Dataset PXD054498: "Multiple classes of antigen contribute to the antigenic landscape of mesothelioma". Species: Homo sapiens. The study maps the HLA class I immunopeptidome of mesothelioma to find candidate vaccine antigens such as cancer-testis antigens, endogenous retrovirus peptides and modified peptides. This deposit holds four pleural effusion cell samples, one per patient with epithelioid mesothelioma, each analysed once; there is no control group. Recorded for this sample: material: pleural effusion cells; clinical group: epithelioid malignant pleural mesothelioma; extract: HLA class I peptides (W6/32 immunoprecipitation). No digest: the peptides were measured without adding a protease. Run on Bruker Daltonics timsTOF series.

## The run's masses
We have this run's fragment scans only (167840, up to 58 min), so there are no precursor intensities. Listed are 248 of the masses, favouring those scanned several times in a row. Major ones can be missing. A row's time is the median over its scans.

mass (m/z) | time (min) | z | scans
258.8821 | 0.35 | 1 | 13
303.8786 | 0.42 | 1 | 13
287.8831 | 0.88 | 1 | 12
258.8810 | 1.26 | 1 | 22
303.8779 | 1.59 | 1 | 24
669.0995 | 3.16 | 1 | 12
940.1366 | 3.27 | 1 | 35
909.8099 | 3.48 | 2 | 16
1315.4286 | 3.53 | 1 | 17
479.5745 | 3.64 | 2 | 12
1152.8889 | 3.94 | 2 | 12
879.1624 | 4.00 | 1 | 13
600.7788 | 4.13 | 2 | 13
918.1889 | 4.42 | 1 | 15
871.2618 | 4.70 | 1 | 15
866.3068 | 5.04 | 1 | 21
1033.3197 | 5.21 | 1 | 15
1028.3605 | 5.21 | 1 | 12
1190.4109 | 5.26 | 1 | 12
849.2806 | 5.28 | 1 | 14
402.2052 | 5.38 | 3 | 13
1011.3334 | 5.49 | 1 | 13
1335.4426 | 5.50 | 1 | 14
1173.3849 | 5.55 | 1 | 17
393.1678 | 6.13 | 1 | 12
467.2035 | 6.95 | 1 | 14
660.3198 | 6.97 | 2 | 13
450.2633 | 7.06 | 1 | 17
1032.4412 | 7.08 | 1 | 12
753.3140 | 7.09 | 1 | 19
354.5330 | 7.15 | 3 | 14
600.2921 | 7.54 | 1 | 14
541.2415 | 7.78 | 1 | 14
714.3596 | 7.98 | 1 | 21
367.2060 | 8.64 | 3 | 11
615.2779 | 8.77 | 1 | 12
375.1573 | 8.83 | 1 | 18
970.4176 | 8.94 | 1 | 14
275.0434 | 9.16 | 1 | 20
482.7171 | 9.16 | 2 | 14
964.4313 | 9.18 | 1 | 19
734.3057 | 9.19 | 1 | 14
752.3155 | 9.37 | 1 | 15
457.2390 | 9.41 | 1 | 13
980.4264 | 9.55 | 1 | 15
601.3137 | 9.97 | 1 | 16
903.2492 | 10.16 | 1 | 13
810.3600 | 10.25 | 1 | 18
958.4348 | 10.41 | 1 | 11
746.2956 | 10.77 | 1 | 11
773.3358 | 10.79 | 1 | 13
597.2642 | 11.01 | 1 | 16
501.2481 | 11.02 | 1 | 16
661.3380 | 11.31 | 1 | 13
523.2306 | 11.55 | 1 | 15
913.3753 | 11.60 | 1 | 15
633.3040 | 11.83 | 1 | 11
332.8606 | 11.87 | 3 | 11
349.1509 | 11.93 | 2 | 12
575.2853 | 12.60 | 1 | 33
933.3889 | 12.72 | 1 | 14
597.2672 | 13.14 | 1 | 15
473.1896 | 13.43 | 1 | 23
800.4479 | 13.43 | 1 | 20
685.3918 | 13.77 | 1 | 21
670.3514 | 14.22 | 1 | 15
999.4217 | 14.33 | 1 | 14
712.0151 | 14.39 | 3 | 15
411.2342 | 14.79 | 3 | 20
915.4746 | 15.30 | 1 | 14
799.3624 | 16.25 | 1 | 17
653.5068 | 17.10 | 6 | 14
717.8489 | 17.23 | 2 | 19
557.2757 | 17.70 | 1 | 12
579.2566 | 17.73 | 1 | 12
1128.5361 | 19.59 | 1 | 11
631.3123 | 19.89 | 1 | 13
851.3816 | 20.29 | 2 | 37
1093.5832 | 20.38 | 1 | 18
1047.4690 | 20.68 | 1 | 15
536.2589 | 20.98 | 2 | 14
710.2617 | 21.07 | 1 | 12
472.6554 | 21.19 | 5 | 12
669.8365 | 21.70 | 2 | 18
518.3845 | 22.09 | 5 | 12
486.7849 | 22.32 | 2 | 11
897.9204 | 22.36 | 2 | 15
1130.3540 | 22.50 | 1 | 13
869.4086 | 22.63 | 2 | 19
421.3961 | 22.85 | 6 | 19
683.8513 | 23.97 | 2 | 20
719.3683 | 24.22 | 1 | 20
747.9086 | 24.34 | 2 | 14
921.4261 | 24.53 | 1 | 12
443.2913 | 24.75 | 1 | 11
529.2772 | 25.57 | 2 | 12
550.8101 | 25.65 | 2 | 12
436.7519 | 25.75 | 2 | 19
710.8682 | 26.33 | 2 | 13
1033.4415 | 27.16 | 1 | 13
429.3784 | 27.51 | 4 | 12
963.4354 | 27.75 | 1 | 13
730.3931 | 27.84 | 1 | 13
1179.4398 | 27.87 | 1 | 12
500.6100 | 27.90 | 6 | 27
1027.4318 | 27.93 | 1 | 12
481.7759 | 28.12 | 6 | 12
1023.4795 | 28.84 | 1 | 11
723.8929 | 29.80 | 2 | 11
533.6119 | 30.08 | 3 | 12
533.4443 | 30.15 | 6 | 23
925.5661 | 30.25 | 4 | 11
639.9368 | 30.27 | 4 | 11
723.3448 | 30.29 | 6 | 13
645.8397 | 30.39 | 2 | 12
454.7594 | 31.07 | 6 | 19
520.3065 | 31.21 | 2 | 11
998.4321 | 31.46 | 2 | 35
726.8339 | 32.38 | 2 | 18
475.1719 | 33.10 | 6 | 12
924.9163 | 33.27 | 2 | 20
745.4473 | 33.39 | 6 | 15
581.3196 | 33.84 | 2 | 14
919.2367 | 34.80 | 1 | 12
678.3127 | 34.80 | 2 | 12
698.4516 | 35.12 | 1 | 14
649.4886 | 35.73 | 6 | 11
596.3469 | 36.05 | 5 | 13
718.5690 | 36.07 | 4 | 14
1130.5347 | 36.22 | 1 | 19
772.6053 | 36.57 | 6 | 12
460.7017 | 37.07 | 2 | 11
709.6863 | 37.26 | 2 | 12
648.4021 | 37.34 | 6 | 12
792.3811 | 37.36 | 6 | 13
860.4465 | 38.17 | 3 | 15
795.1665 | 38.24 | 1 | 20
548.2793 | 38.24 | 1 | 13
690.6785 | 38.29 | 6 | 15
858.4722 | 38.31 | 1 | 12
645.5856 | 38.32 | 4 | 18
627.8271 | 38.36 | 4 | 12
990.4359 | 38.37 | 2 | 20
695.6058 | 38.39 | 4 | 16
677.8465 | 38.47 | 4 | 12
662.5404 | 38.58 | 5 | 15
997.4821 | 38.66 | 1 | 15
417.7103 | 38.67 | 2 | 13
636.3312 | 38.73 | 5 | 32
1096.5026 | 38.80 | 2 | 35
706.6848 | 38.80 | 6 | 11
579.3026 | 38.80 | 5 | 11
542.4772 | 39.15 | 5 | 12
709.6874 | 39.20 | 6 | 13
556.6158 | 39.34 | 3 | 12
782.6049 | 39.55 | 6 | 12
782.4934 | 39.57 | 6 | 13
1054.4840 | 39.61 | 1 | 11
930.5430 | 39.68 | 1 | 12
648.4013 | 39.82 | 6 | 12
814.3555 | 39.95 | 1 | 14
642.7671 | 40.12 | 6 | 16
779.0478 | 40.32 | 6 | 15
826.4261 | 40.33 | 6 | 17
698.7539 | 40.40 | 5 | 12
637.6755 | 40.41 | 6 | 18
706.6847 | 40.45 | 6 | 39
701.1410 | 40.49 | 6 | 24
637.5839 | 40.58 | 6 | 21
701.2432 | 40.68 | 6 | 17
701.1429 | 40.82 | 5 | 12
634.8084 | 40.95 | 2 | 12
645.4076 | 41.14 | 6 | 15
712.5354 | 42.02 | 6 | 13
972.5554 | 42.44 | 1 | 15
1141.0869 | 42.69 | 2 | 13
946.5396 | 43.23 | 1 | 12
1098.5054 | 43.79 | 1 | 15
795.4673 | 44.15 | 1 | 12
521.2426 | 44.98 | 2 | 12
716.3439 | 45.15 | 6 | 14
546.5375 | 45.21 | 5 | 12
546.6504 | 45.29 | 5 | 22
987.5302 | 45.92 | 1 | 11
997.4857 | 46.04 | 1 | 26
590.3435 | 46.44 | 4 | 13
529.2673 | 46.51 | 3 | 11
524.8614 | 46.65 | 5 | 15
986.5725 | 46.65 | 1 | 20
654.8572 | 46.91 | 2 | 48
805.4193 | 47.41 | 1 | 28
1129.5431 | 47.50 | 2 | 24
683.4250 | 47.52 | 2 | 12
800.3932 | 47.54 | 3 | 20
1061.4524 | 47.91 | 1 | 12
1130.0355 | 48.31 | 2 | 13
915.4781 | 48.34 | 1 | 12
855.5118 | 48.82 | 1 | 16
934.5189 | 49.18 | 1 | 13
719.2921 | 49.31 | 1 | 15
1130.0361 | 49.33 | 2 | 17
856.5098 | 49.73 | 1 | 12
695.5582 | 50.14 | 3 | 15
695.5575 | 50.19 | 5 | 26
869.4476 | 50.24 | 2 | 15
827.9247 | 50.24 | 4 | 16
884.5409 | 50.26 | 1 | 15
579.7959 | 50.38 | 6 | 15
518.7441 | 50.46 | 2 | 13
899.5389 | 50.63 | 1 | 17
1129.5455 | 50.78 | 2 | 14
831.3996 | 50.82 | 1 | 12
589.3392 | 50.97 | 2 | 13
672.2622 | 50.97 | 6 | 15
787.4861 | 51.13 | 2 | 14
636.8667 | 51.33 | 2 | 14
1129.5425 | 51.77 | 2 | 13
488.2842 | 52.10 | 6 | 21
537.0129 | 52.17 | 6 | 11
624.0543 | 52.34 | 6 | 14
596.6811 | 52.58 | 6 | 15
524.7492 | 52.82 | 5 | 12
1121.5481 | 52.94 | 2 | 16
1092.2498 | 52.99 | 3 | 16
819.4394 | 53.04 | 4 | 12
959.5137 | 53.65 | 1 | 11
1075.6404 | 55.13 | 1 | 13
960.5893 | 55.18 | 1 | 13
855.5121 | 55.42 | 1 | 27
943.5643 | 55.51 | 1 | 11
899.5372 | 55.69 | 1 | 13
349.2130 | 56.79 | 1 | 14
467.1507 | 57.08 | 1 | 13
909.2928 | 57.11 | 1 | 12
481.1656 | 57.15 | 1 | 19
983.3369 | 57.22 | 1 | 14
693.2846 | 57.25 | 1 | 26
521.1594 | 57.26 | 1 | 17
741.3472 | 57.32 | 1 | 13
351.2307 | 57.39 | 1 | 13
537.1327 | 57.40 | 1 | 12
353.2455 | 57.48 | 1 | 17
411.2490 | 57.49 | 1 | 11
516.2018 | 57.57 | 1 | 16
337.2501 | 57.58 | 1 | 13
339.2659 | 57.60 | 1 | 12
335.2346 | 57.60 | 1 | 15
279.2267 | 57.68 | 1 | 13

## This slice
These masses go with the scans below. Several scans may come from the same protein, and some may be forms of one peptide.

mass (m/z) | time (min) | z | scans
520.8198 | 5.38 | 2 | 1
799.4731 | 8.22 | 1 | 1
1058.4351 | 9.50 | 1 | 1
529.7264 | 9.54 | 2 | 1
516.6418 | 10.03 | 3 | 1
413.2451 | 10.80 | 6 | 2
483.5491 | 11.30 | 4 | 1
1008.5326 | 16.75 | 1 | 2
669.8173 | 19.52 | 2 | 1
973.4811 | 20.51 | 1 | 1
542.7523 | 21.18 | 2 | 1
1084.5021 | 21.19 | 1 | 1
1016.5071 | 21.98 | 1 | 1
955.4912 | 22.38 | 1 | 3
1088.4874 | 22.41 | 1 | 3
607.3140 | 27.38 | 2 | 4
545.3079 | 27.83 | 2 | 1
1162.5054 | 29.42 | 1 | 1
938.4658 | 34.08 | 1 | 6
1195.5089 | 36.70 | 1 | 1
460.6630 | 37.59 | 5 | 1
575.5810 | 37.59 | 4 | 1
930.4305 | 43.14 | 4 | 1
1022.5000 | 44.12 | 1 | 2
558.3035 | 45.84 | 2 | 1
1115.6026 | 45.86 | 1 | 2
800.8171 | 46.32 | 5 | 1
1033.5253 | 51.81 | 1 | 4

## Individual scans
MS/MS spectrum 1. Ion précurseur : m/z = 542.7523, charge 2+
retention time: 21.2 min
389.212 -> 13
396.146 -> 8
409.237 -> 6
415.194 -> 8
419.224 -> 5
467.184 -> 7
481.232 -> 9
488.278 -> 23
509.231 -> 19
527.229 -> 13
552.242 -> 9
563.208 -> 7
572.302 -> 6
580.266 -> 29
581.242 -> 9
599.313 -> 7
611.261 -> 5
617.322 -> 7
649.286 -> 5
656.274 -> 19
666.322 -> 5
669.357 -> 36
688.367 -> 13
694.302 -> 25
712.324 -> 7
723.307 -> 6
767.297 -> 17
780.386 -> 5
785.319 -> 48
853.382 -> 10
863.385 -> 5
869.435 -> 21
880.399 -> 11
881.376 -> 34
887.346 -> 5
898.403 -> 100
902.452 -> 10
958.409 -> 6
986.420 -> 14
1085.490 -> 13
Ion assignments: 527.229 y4 | 656.274 y5 +E | 785.319 y6 +E | 898.403 y7 +I | 880.399 b8 | 767.297 y6-H2O | 881.376 y7-NH3 | 863.385 b8-NH3 | 396.146 int. EEH | 467.184 int. EEHA | 509.231 int. IEEH
Peptide matches:
- SVIEEHANW - confident, 99%
Probable second peptide in the scan: DVAEPYKVY [z=2] - 409.237 y3 | 572.302 y4 | 669.357 y5 | 869.435 y7 | 902.452 b8

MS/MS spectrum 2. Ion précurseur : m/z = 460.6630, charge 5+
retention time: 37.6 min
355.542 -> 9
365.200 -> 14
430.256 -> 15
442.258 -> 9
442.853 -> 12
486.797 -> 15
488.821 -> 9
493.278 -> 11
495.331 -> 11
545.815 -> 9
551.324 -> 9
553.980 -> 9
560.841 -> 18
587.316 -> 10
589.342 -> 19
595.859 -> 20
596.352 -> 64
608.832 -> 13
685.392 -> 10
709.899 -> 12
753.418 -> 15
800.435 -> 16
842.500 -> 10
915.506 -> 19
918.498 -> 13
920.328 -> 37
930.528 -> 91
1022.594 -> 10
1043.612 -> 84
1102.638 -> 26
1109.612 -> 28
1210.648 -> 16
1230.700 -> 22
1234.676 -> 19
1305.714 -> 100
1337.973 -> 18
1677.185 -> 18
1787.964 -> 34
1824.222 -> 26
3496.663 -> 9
Ion assignments: 930.528 y8 | 1043.612 y9 +L | 595.859 y10++ +F | 1305.714 y11 +D | 495.331 b4 | 753.418 b6 +EE | 1109.612 b9 +IKD | 685.392 b11++ +FL | 800.435 y7-NH3 | 587.316 y10-NH3++ | 1787.964 y15-NH3
Peptide matches:
- PRKIEEIKDFLLTARRKDA - probable, 90%

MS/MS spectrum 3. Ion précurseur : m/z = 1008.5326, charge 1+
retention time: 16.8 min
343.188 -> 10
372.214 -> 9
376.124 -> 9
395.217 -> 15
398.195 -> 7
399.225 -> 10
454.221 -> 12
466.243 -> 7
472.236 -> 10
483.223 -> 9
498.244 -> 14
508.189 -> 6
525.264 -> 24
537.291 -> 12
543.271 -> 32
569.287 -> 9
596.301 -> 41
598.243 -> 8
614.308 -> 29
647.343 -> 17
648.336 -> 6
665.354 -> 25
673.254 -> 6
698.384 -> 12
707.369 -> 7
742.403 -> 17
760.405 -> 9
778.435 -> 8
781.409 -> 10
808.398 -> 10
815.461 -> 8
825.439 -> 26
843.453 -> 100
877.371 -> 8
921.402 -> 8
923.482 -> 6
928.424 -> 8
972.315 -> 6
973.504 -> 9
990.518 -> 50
Ion assignments: 395.217 y3 +KTF | 537.291 y5 +AA | 665.354 y6 +Q | 778.435 y7 +I | 472.236 b4 | 543.271 b5 +A | 614.308 b6 +A | 742.403 b7 +K | 843.453 b8 +T | 647.343 y6-H2O | 648.336 y6-NH3 | 454.221 b4-H2O | 525.264 b5-H2O | 596.301 b6-H2O | 825.439 b8-H2O | 815.461 a8 | 990.518 precursor-H2O | 343.188 int. TIQ | 372.214 int. AAKT | 399.225 int. QAAK
Peptide matches:
- ETIQAAKTF - confident, 99%

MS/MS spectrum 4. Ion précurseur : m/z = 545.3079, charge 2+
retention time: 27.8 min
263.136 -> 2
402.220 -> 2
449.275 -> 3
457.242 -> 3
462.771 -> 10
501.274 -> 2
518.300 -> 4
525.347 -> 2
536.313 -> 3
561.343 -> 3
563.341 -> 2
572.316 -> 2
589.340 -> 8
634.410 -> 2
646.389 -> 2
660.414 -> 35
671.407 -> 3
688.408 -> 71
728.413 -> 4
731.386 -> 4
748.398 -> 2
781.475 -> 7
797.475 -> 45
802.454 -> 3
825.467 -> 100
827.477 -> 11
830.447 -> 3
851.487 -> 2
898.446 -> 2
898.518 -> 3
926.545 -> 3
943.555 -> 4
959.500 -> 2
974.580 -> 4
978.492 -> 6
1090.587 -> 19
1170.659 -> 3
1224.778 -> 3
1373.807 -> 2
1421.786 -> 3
Ion assignments: 501.274 y4 | 572.316 y5 +A | 728.413 y6 +R | 827.477 y7 +V | 926.545 y8 +V | 263.136 b2 +YV | 518.300 b4 +VR | 589.340 b5 +A | 688.408 b6 +V | 825.467 b7 +H | 462.771 b8++ +V | 561.343 a5 | 660.414 a6 | 797.475 a7 | 536.313 precursor-H2O++
Peptide matches:
- YVVRAVHVF - confident, 99%

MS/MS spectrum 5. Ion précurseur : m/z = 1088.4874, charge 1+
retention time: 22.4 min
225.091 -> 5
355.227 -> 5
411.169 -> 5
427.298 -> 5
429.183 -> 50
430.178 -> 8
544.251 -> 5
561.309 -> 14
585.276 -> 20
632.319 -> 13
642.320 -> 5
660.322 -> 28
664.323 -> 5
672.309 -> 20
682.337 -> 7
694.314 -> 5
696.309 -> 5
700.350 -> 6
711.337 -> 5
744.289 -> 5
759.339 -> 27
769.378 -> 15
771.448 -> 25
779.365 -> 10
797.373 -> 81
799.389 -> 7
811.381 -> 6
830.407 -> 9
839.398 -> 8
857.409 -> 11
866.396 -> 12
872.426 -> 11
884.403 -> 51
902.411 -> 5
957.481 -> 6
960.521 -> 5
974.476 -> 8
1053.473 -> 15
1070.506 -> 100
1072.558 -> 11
Ion assignments: 429.183 y3 +HSW | 585.276 y5 +GV | 672.309 y6 +S | 759.339 y7 +S | 872.426 y8 +L | 660.322 b7 | 797.373 b8 +H | 884.403 b9 +S | 642.320 b7-H2O | 779.365 b8-H2O | 866.396 b9-H2O | 632.319 a7 | 769.378 a8 | 1070.506 precursor-H2O
Peptide matches:
- DTLSSGVHSW - confident, 99%

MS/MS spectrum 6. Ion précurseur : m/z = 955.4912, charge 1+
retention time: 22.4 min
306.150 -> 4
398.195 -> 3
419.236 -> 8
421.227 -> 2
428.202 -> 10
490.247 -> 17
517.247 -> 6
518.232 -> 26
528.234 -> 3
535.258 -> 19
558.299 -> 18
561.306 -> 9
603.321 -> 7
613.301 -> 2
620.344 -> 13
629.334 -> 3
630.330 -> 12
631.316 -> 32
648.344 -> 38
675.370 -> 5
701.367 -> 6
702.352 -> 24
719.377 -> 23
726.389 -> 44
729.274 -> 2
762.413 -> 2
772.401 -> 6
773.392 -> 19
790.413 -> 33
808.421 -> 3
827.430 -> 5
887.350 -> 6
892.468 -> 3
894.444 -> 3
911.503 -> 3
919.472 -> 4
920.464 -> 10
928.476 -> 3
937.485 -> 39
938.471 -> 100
Ion assignments: 558.299 y5 | 629.334 y6 +A | 726.389 y7 +P | 827.430 y8 +T | 398.195 b4 | 535.258 b5 +H | 648.344 b6 +I | 719.377 b7 +A | 790.413 b8 +A | 517.247 b5-H2O | 518.232 b5-NH3 | 630.330 b6-H2O | 631.316 b6-NH3 | 701.367 b7-H2O | 702.352 b7-NH3 | 772.401 b8-H2O | 773.392 b8-NH3 | 620.344 a6 | 762.413 a8 | 937.485 precursor-H2O | 938.471 precursor-NH3 | 306.150 int. PAH | 419.236 int. PAHI | 561.306 int. PAHIAA
Peptide matches:
- QTPAHIAAF - confident, 99%

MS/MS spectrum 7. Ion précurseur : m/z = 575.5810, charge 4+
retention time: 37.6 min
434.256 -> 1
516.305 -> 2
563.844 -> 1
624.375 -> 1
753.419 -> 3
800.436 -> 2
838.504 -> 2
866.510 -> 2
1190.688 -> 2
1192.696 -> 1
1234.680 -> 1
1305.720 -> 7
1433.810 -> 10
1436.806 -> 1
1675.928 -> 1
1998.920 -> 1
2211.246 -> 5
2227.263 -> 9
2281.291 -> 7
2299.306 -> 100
Ion assignments: 1190.688 y10 | 1305.720 y11 +D | 1433.810 y12 +K | 516.305 y13+++ +I | 1675.928 y14 +E | 624.375 b5 | 753.419 b6 +E | 866.510 b7 +I | 800.436 y7-NH3 | 838.504 a7 | 2299.306 precursor
Peptide matches:
- PRKIEEIKDFLLTARRKDA - probable, 90%

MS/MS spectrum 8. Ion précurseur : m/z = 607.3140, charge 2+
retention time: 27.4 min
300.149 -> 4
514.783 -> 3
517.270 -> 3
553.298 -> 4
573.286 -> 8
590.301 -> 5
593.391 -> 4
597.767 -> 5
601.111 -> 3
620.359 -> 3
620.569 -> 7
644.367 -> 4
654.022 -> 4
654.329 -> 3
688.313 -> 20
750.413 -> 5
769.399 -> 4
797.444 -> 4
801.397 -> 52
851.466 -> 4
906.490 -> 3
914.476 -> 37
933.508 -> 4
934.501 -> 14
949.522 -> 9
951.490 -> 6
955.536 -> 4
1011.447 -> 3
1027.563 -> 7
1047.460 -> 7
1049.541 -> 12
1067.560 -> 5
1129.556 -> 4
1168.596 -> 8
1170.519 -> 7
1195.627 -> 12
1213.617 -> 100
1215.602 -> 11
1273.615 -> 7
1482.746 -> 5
Ion assignments: 573.286 y4 | 688.313 y5 +D | 801.397 y6 +L | 914.476 y7 +L | 1027.563 y8 +L | 300.149 b3 +GEL | 797.444 b7 | 934.501 b8 +H | 1213.617 precursor
Peptide matches:
- GELLLDRHNF - likely, 75%
- GELILDRHNF - unlikely, 20%
The I/L forms fit the peaks equally well.

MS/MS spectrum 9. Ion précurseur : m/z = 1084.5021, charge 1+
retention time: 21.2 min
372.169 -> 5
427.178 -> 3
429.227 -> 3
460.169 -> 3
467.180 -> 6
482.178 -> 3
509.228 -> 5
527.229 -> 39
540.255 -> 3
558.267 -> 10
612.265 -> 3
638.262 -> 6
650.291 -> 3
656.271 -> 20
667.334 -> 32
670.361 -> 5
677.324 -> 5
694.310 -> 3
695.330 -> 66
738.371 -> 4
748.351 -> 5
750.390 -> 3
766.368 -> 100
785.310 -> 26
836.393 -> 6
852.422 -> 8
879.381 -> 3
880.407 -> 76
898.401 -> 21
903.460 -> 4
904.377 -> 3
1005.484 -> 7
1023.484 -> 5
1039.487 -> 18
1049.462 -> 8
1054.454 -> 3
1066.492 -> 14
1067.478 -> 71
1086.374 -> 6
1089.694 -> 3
The same neutral mass as scan 1, at another charge and at about the same time. The peaks in common include that scan's b8, y4, y5, y6 and y7.
Ion assignments: 527.229 y4 | 656.271 y5 +E | 785.310 y6 +E | 898.401 y7 +I | 429.227 b4 | 558.267 b5 +E | 695.330 b6 +H | 766.368 b7 +A | 880.407 b8 +N | 638.262 y5-H2O | 540.255 b5-H2O | 677.324 b6-H2O | 748.351 b7-H2O | 667.334 a6 | 738.371 a7 | 852.422 a8 | 1066.492 precursor-H2O | 1067.478 precursor-NH3 | 372.169 int. IEE | 467.180 int. EEHA | 509.228 int. IEEH
Peptide matches:
- SVIEEHANW - confident, 99%

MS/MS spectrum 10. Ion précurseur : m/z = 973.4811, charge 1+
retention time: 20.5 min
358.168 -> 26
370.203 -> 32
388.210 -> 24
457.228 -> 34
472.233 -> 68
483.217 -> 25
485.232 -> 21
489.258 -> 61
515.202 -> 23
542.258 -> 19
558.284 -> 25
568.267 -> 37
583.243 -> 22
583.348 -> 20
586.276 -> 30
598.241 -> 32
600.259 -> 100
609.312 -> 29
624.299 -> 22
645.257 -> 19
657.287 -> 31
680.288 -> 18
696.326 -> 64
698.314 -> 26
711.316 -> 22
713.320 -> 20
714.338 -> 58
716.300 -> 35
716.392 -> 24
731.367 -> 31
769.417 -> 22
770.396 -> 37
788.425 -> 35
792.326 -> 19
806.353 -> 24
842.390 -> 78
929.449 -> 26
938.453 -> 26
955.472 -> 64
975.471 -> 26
Ion assignments: 388.210 y3 +QQI | 489.258 y4 +T | 716.392 y7 +GGI | 485.232 b6 | 586.276 b7 +T | 714.338 b8 +Q | 842.390 b9 +Q | 370.203 y3-H2O | 769.417 y8-H2O | 770.396 y8-NH3 | 568.267 b7-H2O | 696.326 b8-H2O | 457.228 a6 | 558.284 a7 | 955.472 precursor-H2O | 358.168 int. TQQ
Peptide matches:
- GEAGGITQQI - probable, 95%

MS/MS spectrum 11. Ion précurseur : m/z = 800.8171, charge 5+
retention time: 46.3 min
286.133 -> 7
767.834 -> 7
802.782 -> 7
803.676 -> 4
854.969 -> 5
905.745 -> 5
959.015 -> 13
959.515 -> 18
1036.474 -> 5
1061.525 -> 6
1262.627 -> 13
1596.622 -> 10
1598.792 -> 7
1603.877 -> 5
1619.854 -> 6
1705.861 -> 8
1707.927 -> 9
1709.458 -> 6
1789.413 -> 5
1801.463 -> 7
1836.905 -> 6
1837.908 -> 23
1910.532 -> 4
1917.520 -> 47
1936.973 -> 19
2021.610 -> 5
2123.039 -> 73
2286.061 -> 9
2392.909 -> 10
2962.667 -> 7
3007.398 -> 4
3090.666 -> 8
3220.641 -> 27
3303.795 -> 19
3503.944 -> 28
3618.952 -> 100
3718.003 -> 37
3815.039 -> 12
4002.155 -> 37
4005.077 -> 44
Ion assignments: none made
Peptide matches: no reliable match

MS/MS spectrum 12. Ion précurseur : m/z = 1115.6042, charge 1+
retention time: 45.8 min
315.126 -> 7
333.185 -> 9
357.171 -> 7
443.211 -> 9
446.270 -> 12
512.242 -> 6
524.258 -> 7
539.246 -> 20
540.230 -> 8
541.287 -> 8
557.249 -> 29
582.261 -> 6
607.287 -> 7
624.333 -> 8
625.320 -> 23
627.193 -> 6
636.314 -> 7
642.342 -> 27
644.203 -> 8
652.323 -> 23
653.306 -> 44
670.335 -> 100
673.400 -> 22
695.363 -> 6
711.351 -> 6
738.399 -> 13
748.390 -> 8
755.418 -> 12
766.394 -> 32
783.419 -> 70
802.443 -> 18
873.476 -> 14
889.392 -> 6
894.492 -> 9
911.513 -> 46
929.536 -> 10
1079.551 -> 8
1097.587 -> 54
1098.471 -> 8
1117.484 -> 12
Ion assignments: 333.185 y2 +KW | 446.270 y3 +L | 673.400 y5 +NI | 802.443 y6 +E | 873.476 y7 +A | 443.211 b4 | 557.249 b5 +N | 670.335 b6 +I | 783.419 b7 +L | 911.513 b8 +K | 539.246 b5-H2O | 540.230 b5-NH3 | 652.323 b6-H2O | 653.306 b6-NH3 | 766.394 b7-NH3 | 894.492 b8-NH3 | 642.342 a6 | 755.418 a7 | 1097.587 precursor-H2O | 315.126 int. AEN | 357.171 int. ENI
Peptide matches:
- ELAENILKW - confident, 99%

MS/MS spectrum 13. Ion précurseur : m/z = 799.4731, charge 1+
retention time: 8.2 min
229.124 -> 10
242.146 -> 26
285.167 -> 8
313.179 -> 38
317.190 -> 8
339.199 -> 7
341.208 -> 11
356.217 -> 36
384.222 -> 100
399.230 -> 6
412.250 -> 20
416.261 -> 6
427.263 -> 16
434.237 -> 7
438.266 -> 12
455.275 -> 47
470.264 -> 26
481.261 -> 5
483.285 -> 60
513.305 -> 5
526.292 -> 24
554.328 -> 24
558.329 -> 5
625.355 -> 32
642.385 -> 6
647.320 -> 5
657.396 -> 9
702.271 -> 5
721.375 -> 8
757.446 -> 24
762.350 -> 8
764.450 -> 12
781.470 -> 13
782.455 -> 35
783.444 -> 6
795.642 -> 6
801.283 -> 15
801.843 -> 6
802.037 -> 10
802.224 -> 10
Ion assignments: 317.190 y3 +AAR | 416.261 y4 +V | 558.329 y6 +AA | 657.396 y7 +V | 242.146 b3 +AAV | 313.179 b4 +A | 384.222 b5 +A | 483.285 b6 +V | 554.328 b7 +A | 625.355 b8 +A | 399.230 y4-NH3 | 470.264 y5-NH3 | 781.470 precursor-H2O | 782.455 precursor-NH3
Peptide matches:
- AAVAAVAAR - confident, 99%

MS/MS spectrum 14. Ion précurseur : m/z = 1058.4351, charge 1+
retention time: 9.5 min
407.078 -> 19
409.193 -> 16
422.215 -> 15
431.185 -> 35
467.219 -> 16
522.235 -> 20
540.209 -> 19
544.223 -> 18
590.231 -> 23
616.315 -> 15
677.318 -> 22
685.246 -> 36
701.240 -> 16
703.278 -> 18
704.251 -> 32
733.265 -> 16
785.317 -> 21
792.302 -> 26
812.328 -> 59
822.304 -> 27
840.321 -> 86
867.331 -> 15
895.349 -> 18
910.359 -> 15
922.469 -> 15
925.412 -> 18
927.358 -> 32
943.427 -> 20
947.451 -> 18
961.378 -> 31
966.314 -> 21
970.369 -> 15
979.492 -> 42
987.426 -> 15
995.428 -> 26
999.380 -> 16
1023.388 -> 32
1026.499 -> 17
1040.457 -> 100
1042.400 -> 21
Ion assignments: 677.318 y6 | 943.427 y8 +HE | 540.209 b5 | 703.278 b6 +Y | 840.321 b7 +H | 927.358 b8 +S | 925.412 y8-H2O | 685.246 b6-H2O | 822.304 b7-H2O | 812.328 a7 | 1040.457 precursor-H2O
Peptide matches:
- DHEASYHSL - probable, 90%

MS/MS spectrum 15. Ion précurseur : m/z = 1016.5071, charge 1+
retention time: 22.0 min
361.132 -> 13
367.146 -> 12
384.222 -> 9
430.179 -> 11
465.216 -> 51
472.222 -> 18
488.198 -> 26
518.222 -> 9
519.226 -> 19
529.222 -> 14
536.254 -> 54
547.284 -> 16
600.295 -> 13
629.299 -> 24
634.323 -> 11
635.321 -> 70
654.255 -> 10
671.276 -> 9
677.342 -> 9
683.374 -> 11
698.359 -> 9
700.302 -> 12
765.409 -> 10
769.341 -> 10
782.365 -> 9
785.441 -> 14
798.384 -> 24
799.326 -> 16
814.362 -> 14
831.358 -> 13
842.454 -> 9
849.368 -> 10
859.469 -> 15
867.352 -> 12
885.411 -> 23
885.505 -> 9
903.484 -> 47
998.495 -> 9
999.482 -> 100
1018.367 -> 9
Ion assignments: 765.409 y7 | 465.216 b4 | 536.254 b5 +A | 635.321 b6 +V | 798.384 b7 +Y | 885.411 b8 +S | 519.226 b5-NH3 | 998.495 precursor-H2O | 999.482 precursor-NH3 | 384.222 int. NVAV
Peptide matches:
- NHNVAVYSI - confident, 99%

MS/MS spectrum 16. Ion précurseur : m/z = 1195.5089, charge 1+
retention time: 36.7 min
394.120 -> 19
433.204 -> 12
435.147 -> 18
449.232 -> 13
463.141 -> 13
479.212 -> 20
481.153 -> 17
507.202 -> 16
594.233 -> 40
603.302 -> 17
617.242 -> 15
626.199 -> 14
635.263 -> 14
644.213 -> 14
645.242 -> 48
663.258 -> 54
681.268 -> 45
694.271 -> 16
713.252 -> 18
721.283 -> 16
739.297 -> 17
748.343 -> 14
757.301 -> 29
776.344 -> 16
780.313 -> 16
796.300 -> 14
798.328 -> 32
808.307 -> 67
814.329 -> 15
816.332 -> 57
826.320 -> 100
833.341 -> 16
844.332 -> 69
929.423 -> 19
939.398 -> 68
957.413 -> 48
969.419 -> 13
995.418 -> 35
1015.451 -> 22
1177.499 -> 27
Ion assignments: 479.212 b4 | 594.233 b5 +D | 681.268 b6 +S | 844.332 b7 +Y | 957.413 b8 +L | 814.329 y7-H2O | 663.258 b6-H2O | 826.320 b7-H2O | 939.398 b8-H2O | 816.332 a7 | 929.423 a8 | 1177.499 precursor-H2O | 394.120 int. YDD | 481.153 int. YDDS | 507.202 int. IYDD
Peptide matches:
- SIYDDSYLGY - confident, 99%

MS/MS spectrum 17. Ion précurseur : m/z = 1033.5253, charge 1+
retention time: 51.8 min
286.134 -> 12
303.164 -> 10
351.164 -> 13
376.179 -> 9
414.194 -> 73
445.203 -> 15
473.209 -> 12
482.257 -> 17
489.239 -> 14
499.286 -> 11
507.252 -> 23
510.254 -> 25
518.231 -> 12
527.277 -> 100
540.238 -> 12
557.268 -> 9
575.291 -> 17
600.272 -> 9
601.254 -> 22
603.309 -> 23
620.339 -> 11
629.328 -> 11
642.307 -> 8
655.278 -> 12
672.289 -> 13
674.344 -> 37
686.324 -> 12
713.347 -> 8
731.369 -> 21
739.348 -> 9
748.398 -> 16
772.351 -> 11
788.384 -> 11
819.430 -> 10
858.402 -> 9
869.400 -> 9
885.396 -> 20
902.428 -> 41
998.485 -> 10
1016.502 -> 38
Ion assignments: 507.252 y4 | 620.339 y5 +I | 748.398 y6 +Q | 819.430 y7 +A | 286.134 b3 +DVA | 414.194 b4 +Q | 527.277 b5 +I | 674.344 b6 +F | 788.384 b7 +N | 902.428 b8 +N | 489.239 y4-H2O | 603.309 y5-NH3 | 731.369 y6-NH3 | 510.254 b5-NH3 | 885.396 b8-NH3 | 499.286 a5 | 1016.502 precursor-NH3
Peptide matches:
- DVAQIFNNI - confident, 99%

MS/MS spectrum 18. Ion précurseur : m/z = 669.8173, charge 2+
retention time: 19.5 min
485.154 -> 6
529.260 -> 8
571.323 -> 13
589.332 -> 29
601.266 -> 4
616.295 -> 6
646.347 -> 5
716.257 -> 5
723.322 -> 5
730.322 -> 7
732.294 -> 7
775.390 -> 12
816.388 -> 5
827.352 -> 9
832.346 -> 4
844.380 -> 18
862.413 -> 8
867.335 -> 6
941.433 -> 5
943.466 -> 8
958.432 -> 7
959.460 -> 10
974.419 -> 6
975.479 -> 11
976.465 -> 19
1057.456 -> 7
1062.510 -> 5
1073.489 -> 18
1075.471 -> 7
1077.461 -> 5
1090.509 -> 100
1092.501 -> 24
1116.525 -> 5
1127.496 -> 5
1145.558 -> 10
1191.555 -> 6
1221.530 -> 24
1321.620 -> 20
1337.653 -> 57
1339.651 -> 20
Ion assignments: 1092.501 y10 | 1191.555 y11 +V | 589.332 b5 | 646.347 b6 +G | 775.390 b7 +E | 862.413 b8 +S | 976.465 b9 +N | 1090.509 b10 +N | 1221.530 b11 +M | 732.294 y7-H2O | 832.346 y8-NH3 | 1075.471 y10-NH3 | 571.323 b5-H2O | 958.432 b9-H2O | 1073.489 b10-NH3 | 1062.510 a10
Peptide matches:
- FVDKVGESNNMV - confident, 99%

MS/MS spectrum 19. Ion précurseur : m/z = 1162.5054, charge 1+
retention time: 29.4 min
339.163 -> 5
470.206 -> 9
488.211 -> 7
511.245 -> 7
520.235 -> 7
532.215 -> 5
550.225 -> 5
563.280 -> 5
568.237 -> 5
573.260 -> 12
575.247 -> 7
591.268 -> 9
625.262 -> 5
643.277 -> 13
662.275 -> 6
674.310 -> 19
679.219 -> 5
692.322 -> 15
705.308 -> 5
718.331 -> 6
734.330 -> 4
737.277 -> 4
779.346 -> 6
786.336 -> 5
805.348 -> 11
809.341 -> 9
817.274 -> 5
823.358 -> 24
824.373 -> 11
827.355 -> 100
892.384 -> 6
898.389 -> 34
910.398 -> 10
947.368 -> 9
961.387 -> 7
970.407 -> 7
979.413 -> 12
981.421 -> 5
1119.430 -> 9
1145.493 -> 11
Ion assignments: 643.277 y6 | 827.355 y8 +PS | 898.389 y9 +A | 520.235 b5 | 591.268 b6 +A | 692.322 b7 +T | 823.358 b8 +M | 910.398 b9 +S | 625.262 y6-H2O | 809.341 y8-H2O | 981.421 y10-H2O | 573.260 b6-H2O | 674.310 b7-H2O | 805.348 b8-H2O | 892.384 b9-H2O | 979.413 b10-H2O | 563.280 a6 | 1145.493 precursor-NH3 | 488.211 int. PSATM | 575.247 int. PSATMS | 824.373 b8 isotope
Peptide matches:
- YTAPSATMSSF - confident, 99%

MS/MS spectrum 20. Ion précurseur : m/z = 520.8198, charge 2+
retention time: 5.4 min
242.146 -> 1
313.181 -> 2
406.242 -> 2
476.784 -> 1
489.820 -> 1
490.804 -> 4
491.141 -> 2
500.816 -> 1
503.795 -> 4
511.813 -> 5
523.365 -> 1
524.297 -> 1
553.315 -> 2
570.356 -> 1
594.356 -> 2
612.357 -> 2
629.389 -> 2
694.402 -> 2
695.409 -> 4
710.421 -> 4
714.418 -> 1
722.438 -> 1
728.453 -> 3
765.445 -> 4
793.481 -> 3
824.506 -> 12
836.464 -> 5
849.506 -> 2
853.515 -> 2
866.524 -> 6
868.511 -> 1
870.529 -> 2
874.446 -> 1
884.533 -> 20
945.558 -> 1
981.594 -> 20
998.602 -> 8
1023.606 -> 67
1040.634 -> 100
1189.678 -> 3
Ion assignments: 629.389 y5 | 728.453 y6 +V | 870.529 y8 +AA | 242.146 b3 +AVA | 313.181 b4 +A | 710.421 b8 | 866.524 b9 +R | 612.357 y5-NH3 | 853.515 y8-NH3 | 476.784 y9-NH3++ | 849.506 b9-NH3 | 511.813 precursor-H2O++ | 1040.634 precursor
Peptide matches:
- AVAAVAARRR - probable, 90%

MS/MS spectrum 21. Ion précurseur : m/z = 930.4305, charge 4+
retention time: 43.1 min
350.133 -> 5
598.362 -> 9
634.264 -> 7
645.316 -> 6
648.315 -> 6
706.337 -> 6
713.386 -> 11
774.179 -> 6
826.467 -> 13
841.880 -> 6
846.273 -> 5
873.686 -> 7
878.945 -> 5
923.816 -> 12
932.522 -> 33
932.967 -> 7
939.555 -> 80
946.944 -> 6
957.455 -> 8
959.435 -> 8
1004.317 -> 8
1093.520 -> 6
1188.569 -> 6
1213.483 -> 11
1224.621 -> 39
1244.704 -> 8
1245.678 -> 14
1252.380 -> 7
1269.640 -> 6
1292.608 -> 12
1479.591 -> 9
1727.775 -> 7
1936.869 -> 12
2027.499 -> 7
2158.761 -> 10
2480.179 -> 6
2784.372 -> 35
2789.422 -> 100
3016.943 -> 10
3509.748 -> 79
Ion assignments: none made
Peptide matches: unassigned

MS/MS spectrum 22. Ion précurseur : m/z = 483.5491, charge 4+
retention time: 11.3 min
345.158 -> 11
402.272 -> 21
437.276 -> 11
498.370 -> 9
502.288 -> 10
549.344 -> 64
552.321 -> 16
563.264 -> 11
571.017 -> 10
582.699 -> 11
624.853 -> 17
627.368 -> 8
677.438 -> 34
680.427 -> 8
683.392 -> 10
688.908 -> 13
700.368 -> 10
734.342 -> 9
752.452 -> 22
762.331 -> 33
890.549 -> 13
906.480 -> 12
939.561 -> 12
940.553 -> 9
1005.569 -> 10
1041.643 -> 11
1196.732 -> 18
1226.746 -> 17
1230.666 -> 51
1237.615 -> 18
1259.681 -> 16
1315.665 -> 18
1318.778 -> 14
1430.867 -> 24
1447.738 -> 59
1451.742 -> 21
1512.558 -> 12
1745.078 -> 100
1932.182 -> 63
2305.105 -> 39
Ion assignments: 402.272 y3 +KVR | 549.344 y4 +F | 677.438 y5 +K | 890.549 y7 +NV | 1005.569 y8 +D | 752.452 y12++ | 1745.078 y14 +KI | 1041.643 b9 | 1230.666 y10-NH3 | 498.370 int. KIKK
Peptide matches:
- SVKIKKNKDNVKFKVR - probable, 90%

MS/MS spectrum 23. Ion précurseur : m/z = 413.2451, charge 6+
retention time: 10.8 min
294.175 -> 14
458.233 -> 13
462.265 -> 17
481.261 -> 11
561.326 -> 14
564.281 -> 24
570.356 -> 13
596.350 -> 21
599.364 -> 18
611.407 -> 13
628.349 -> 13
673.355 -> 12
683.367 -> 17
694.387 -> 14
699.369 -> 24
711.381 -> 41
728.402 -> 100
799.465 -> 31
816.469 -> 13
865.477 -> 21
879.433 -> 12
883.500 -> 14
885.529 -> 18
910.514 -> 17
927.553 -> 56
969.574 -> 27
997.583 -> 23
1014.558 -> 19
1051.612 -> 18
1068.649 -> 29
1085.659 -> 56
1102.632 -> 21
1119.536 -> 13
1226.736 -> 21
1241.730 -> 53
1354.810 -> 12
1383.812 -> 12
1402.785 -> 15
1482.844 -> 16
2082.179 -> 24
Ion assignments: 294.175 y2 +KF | 728.402 b6 | 799.465 b7 +A | 927.553 b8 +K | 1014.558 b9 +S | 1241.730 b11 +VK | 1354.810 b12 +I | 2082.179 b18 | 1102.632 y9-H2O | 865.477 y15-NH3++ | 596.350 b5-NH3 | 711.381 b6-NH3 | 910.514 b8-NH3
Peptide matches:
- TARRKDAKSVKIKKNKDNVKF - probable, 90%

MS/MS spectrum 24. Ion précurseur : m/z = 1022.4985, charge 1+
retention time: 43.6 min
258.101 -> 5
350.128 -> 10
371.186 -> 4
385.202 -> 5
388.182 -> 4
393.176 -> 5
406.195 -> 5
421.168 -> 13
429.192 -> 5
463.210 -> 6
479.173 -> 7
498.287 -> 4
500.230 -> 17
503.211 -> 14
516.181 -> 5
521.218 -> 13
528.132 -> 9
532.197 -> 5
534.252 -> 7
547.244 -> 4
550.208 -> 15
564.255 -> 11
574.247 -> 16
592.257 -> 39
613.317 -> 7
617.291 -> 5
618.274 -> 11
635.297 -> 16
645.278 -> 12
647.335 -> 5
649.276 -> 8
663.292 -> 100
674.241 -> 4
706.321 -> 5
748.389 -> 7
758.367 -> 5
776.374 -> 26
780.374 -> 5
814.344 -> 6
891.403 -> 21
Ion assignments: 780.374 y7 | 406.195 b3 +EIY | 521.218 b4 +D | 592.257 b5 +A | 663.292 b6 +A | 776.374 b7 +I | 891.403 b8 +D | 503.211 b4-H2O | 574.247 b5-H2O | 645.278 b6-H2O | 758.367 b7-H2O | 564.255 a5 | 635.297 a6 | 748.389 a7 | 350.128 int. YDA | 371.186 int. DAAI | 421.168 int. YDAA | 463.210 int. IYDA
Peptide matches:
- EIYDAAIDL - confident, 99%

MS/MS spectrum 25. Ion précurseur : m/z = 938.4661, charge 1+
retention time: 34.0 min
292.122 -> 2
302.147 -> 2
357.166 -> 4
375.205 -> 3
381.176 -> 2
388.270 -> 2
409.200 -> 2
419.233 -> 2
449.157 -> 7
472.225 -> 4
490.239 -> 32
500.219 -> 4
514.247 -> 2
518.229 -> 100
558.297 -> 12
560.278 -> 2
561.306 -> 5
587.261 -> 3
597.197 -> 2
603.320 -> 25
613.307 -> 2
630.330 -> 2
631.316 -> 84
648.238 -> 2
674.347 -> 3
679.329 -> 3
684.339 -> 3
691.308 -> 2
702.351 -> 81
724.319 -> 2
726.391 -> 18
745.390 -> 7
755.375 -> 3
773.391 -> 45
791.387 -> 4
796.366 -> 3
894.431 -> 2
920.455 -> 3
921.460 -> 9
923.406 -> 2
Relative to scan 6, this peptide measures about 17.03 Da lighter. Recurring here: scan 6's y5 and y7. Shifted by that mass: that scan's b4 to 381.176, b5 to 518.229, b6 to 631.316, b7 to 702.351, b8 to 773.391.
Ion assignments: 558.297 y5 | 726.391 y7 +PA | 381.176 b4 | 518.229 b5 +H | 631.316 b6 +I | 702.351 b7 +A | 773.391 b8 +A | 500.219 b5-H2O | 613.307 b6-H2O | 684.339 b7-H2O | 755.375 b8-H2O | 490.239 a5 | 603.320 a6 | 745.390 a8 | 920.455 precursor-H2O | 419.233 int. PAHI | 561.306 int. PAHIAA
Peptide matches:
- [Gln->pyro-Glu]-QTPAHIAAF - confident, 99%

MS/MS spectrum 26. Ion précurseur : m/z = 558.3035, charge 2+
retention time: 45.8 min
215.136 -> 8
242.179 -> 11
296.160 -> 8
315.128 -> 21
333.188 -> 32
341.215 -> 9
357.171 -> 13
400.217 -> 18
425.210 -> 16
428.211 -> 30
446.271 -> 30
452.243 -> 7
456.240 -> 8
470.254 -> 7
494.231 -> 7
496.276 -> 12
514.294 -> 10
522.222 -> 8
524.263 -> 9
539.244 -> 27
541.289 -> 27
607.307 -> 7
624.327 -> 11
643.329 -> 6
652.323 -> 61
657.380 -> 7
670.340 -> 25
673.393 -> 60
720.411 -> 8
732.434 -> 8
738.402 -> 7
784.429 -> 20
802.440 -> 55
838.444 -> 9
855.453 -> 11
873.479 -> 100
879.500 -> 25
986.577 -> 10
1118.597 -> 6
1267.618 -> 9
The same neutral mass as scan 12, at another charge and at about the same time. Recurring here: scan 12's b6, y2, y3, y5, y6 and y7.
Ion assignments: 333.188 y2 +KW | 446.271 y3 +L | 673.393 y5 +NI | 802.440 y6 +E | 873.479 y7 +A | 986.577 y8 +L | 670.340 b6 | 784.429 y6-H2O | 855.453 y7-H2O | 296.160 b3-H2O | 425.210 b4-H2O | 539.244 b5-H2O | 652.323 b6-H2O | 215.136 a2 | 315.128 int. AEN | 341.215 int. NIL | 357.171 int. ENI | 428.211 int. LAEN | 470.254 int. ENIL
Peptide matches:
- ELAENILKW - confident, 99%

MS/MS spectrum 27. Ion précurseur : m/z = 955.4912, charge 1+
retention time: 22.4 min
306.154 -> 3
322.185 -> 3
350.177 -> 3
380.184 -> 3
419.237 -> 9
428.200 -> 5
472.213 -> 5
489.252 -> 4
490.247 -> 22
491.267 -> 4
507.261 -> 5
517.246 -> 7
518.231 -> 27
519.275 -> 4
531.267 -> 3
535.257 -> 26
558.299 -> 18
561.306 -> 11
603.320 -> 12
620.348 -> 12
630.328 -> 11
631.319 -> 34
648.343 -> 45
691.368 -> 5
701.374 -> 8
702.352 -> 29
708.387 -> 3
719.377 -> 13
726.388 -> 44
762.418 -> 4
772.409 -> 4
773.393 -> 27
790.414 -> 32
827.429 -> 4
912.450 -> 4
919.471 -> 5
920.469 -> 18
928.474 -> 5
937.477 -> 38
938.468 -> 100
The same precursor as scan 6 and at about the same time. The peaks in common include that scan's b5, b6, b7, b8, y5, y7 and y8.
Ion assignments: 558.299 y5 | 726.388 y7 +PA | 827.429 y8 +T | 535.257 b5 | 648.343 b6 +I | 719.377 b7 +A | 790.414 b8 +A | 517.246 b5-H2O | 518.231 b5-NH3 | 630.328 b6-H2O | 631.319 b6-NH3 | 701.374 b7-H2O | 702.352 b7-NH3 | 772.409 b8-H2O | 773.393 b8-NH3 | 507.261 a5 | 620.348 a6 | 762.418 a8 | 937.477 precursor-H2O | 938.468 precursor-NH3 | 306.154 int. PAH | 322.185 int. AHI | 419.237 int. PAHI | 561.306 int. PAHIAA
Peptide matches:
- QTPAHIAAF - confident, 99%

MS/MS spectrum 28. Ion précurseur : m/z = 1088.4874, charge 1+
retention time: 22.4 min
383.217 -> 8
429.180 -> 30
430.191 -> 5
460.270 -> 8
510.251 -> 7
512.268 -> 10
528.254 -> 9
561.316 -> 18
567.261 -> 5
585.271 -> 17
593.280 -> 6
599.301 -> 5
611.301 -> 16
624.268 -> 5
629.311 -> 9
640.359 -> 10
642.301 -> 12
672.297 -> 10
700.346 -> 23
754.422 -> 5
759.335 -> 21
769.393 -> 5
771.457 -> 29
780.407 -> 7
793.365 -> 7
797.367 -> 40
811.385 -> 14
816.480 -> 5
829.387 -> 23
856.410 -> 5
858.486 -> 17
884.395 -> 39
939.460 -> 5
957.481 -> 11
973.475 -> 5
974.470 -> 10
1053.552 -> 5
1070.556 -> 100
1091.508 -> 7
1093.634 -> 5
The same precursor as scan 5 and at about the same time. Recurring here: scan 5's b8, b9, y3, y5, y6 and y7.
Ion assignments: 429.180 y3 +HSW | 528.254 y4 +V | 585.271 y5 +G | 672.297 y6 +S | 759.335 y7 +S | 973.475 y9 +TL | 797.367 b8 | 884.395 b9 +S | 567.261 y5-H2O | 642.301 b7-H2O | 856.410 a9 | 430.191 y3 isotope
Peptide matches:
- DTLSSGVHSW - confident, 99%
Probable second peptide in the scan: ETSPLTAEKL [z=1] - 460.270 y4 | 561.316 y5 | 629.311 b6 | 700.346 b7 | 771.457 y7 | 829.387 b8 | 858.486 y8 | 957.481 b9

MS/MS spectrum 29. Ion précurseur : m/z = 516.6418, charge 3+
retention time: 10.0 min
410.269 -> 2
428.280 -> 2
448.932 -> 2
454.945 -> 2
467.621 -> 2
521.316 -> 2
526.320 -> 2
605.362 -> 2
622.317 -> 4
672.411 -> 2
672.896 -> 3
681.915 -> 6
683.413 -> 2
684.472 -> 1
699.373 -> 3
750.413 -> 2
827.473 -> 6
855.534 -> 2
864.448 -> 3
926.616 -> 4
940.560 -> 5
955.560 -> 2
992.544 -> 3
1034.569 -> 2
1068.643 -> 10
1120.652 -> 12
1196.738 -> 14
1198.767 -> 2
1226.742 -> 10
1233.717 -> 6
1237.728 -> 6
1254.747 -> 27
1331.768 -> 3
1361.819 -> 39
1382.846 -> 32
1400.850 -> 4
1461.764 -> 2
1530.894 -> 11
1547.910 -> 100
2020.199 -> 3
Ion assignments: 622.317 y5 | 750.413 y6 +K | 864.448 y7 +N | 992.544 y8 +K | 1120.652 y9 +K | 1233.717 y10 +I | 1361.819 y11 +K | 428.280 b4 | 684.472 b6 +KK | 926.616 b8 +NK | 521.316 b9++ +D | 1254.747 b11 +NV | 1382.846 b12 +K | 672.411 y11-H2O++ | 672.896 y11-NH3++ | 410.269 b4-H2O | 1237.728 b11-NH3 | 683.413 b12-NH3++ | 1226.742 a11 | 1547.910 precursor
Peptide matches:
- SVKIKKNKDNVKF - confident, 99%

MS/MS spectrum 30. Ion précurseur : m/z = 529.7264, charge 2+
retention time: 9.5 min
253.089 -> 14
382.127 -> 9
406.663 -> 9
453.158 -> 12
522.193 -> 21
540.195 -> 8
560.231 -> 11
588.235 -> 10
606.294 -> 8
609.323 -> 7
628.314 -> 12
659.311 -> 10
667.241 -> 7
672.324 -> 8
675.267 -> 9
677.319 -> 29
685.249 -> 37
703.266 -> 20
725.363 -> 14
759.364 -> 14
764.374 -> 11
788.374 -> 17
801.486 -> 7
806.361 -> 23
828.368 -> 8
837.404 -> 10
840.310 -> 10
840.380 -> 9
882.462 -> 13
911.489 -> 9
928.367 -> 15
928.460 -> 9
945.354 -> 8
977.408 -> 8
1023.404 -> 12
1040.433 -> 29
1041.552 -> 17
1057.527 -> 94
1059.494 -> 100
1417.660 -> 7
The same neutral mass as scan 14, at another charge and at about the same time. Recurring here: that scan's b6, b7 and y6.
Ion assignments: 606.294 y5 | 677.319 y6 +A | 806.361 y7 +E | 253.089 b2 +DH | 382.127 b3 +E | 453.158 b4 +A | 540.195 b5 +S | 703.266 b6 +Y | 840.310 b7 +H | 659.311 y6-H2O | 788.374 y7-H2O | 522.193 b5-H2O | 685.249 b6-H2O | 675.267 a6
Peptide matches:
- DHEASYHSL - confident, 99%

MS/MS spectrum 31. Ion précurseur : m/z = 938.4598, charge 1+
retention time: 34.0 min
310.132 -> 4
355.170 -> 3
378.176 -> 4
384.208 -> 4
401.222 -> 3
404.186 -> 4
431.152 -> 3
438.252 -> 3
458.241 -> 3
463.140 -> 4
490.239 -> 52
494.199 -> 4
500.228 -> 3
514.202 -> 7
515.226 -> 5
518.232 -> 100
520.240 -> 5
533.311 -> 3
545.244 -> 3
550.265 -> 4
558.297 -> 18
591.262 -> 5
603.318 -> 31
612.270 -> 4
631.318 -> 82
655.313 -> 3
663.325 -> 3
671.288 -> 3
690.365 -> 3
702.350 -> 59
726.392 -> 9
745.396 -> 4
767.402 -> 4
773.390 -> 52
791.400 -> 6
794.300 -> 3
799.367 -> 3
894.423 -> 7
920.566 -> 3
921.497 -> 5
The same precursor as scan 25 and at about the same time. Shared peaks include scan 25's b5, b6, b7, b8, y5 and y7.
Ion assignments: 558.297 y5 | 726.392 y7 +PA | 310.132 b3 +[Gln->pyro-Glu]-QTP | 518.232 b5 +AH | 631.318 b6 +I | 702.350 b7 +A | 773.390 b8 +A | 500.228 b5-H2O | 490.239 a5 | 603.318 a6 | 745.396 a8
Peptide matches:
- [Gln->pyro-Glu]-QTPAHIAAF - confident, 99%

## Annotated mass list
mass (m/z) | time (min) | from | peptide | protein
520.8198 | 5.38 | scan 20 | AVAAVAARRR | GANAB
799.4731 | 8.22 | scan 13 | AAVAAVAAR | GANAB
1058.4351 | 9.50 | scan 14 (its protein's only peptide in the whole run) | DHEASYHSL | TOX2 (rests on one peptide)
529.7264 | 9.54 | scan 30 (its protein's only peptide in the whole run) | DHEASYHSL | TOX2 (rests on one peptide)
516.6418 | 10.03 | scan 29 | SVKIKKNKDNVKF | RPL38
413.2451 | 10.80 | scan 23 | TARRKDAKSVKIKKNKDNVKF | RPL38
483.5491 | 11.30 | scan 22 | SVKIKKNKDNVKFKVR | RPL38
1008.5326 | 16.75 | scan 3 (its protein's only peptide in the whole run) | ETIQAAKTF | CDC7 (rests on one peptide)
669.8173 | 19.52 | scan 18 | FVDKVGESNNMV | GOLT1B
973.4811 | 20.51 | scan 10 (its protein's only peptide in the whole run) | GEAGGITQQI | EIF5B (rests on one peptide)
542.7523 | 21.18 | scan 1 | SVIEEHANW | PIK3CA
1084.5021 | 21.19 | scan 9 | SVIEEHANW | PIK3CA
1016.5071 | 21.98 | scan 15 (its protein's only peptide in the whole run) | NHNVAVYSI | PPM1L (rests on one peptide)
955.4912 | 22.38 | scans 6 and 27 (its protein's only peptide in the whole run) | QTPAHIAAF | ANKRD10 (rests on one peptide)
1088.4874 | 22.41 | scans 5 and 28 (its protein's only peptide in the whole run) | DTLSSGVHSW | MAP3K14 (rests on one peptide)
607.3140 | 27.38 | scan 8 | GELLLDRHNF (I or L uncertain) | CAB39 (or a close relative)
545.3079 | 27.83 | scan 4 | YVVRAVHVF | RNF34
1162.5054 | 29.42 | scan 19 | YTAPSATMSSF | RNF34
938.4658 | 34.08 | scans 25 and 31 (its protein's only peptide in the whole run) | [Gln->pyro-Glu]-QTPAHIAAF | ANKRD10 (rests on one peptide)
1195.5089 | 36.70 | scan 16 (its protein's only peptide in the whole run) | SIYDDSYLGY | ITGA5 (rests on one peptide)
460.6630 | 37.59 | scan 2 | PRKIEEIKDFLLTARRKDA | RPL38
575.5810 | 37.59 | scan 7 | PRKIEEIKDFLLTARRKDA | RPL38
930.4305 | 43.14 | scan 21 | unassigned | -
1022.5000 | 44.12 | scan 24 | EIYDAAIDL | PIK3CA
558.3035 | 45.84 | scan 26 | ELAENILKW | HAUS2
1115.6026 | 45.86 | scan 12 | ELAENILKW | HAUS2
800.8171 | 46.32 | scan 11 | unassigned | -
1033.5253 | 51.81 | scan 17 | DVAQIFNNI | CAB39

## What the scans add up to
- Scans 1, 9 and 24: 2 peptides of Phosphatidylinositol 4,5-bisphosphate 3-kinase catalytic subunit alpha isoform (PIK3CA, P42336). These scans cover residues 490-498 and 888-896 of its 1068 residues.
- Scans 2, 7, 22, 23 and 29: 4 peptides of Large ribosomal subunit protein eL38 (RPL38, P63173). These scans cover residues 2-37 of its 70 residues.
- Scans 4 and 19: 2 peptides of E3 ubiquitin-protein ligase RNF34 (RNF34, Q969K3). These scans cover residues 183-193 and 362-370 of its 372 residues.
- Scans 8 and 17: 2 peptides of Calcium-binding protein 39 (CAB39, Q9Y376). These scans cover residues 97-105 and 234-243 of its 341 residues. 1 of the peptides could also come from a close relative.
- Scans 13 and 20: 2 peptides of Neutral alpha-glucosidase AB (GANAB, Q14697). These scans cover residues 2-12 of its 944 residues.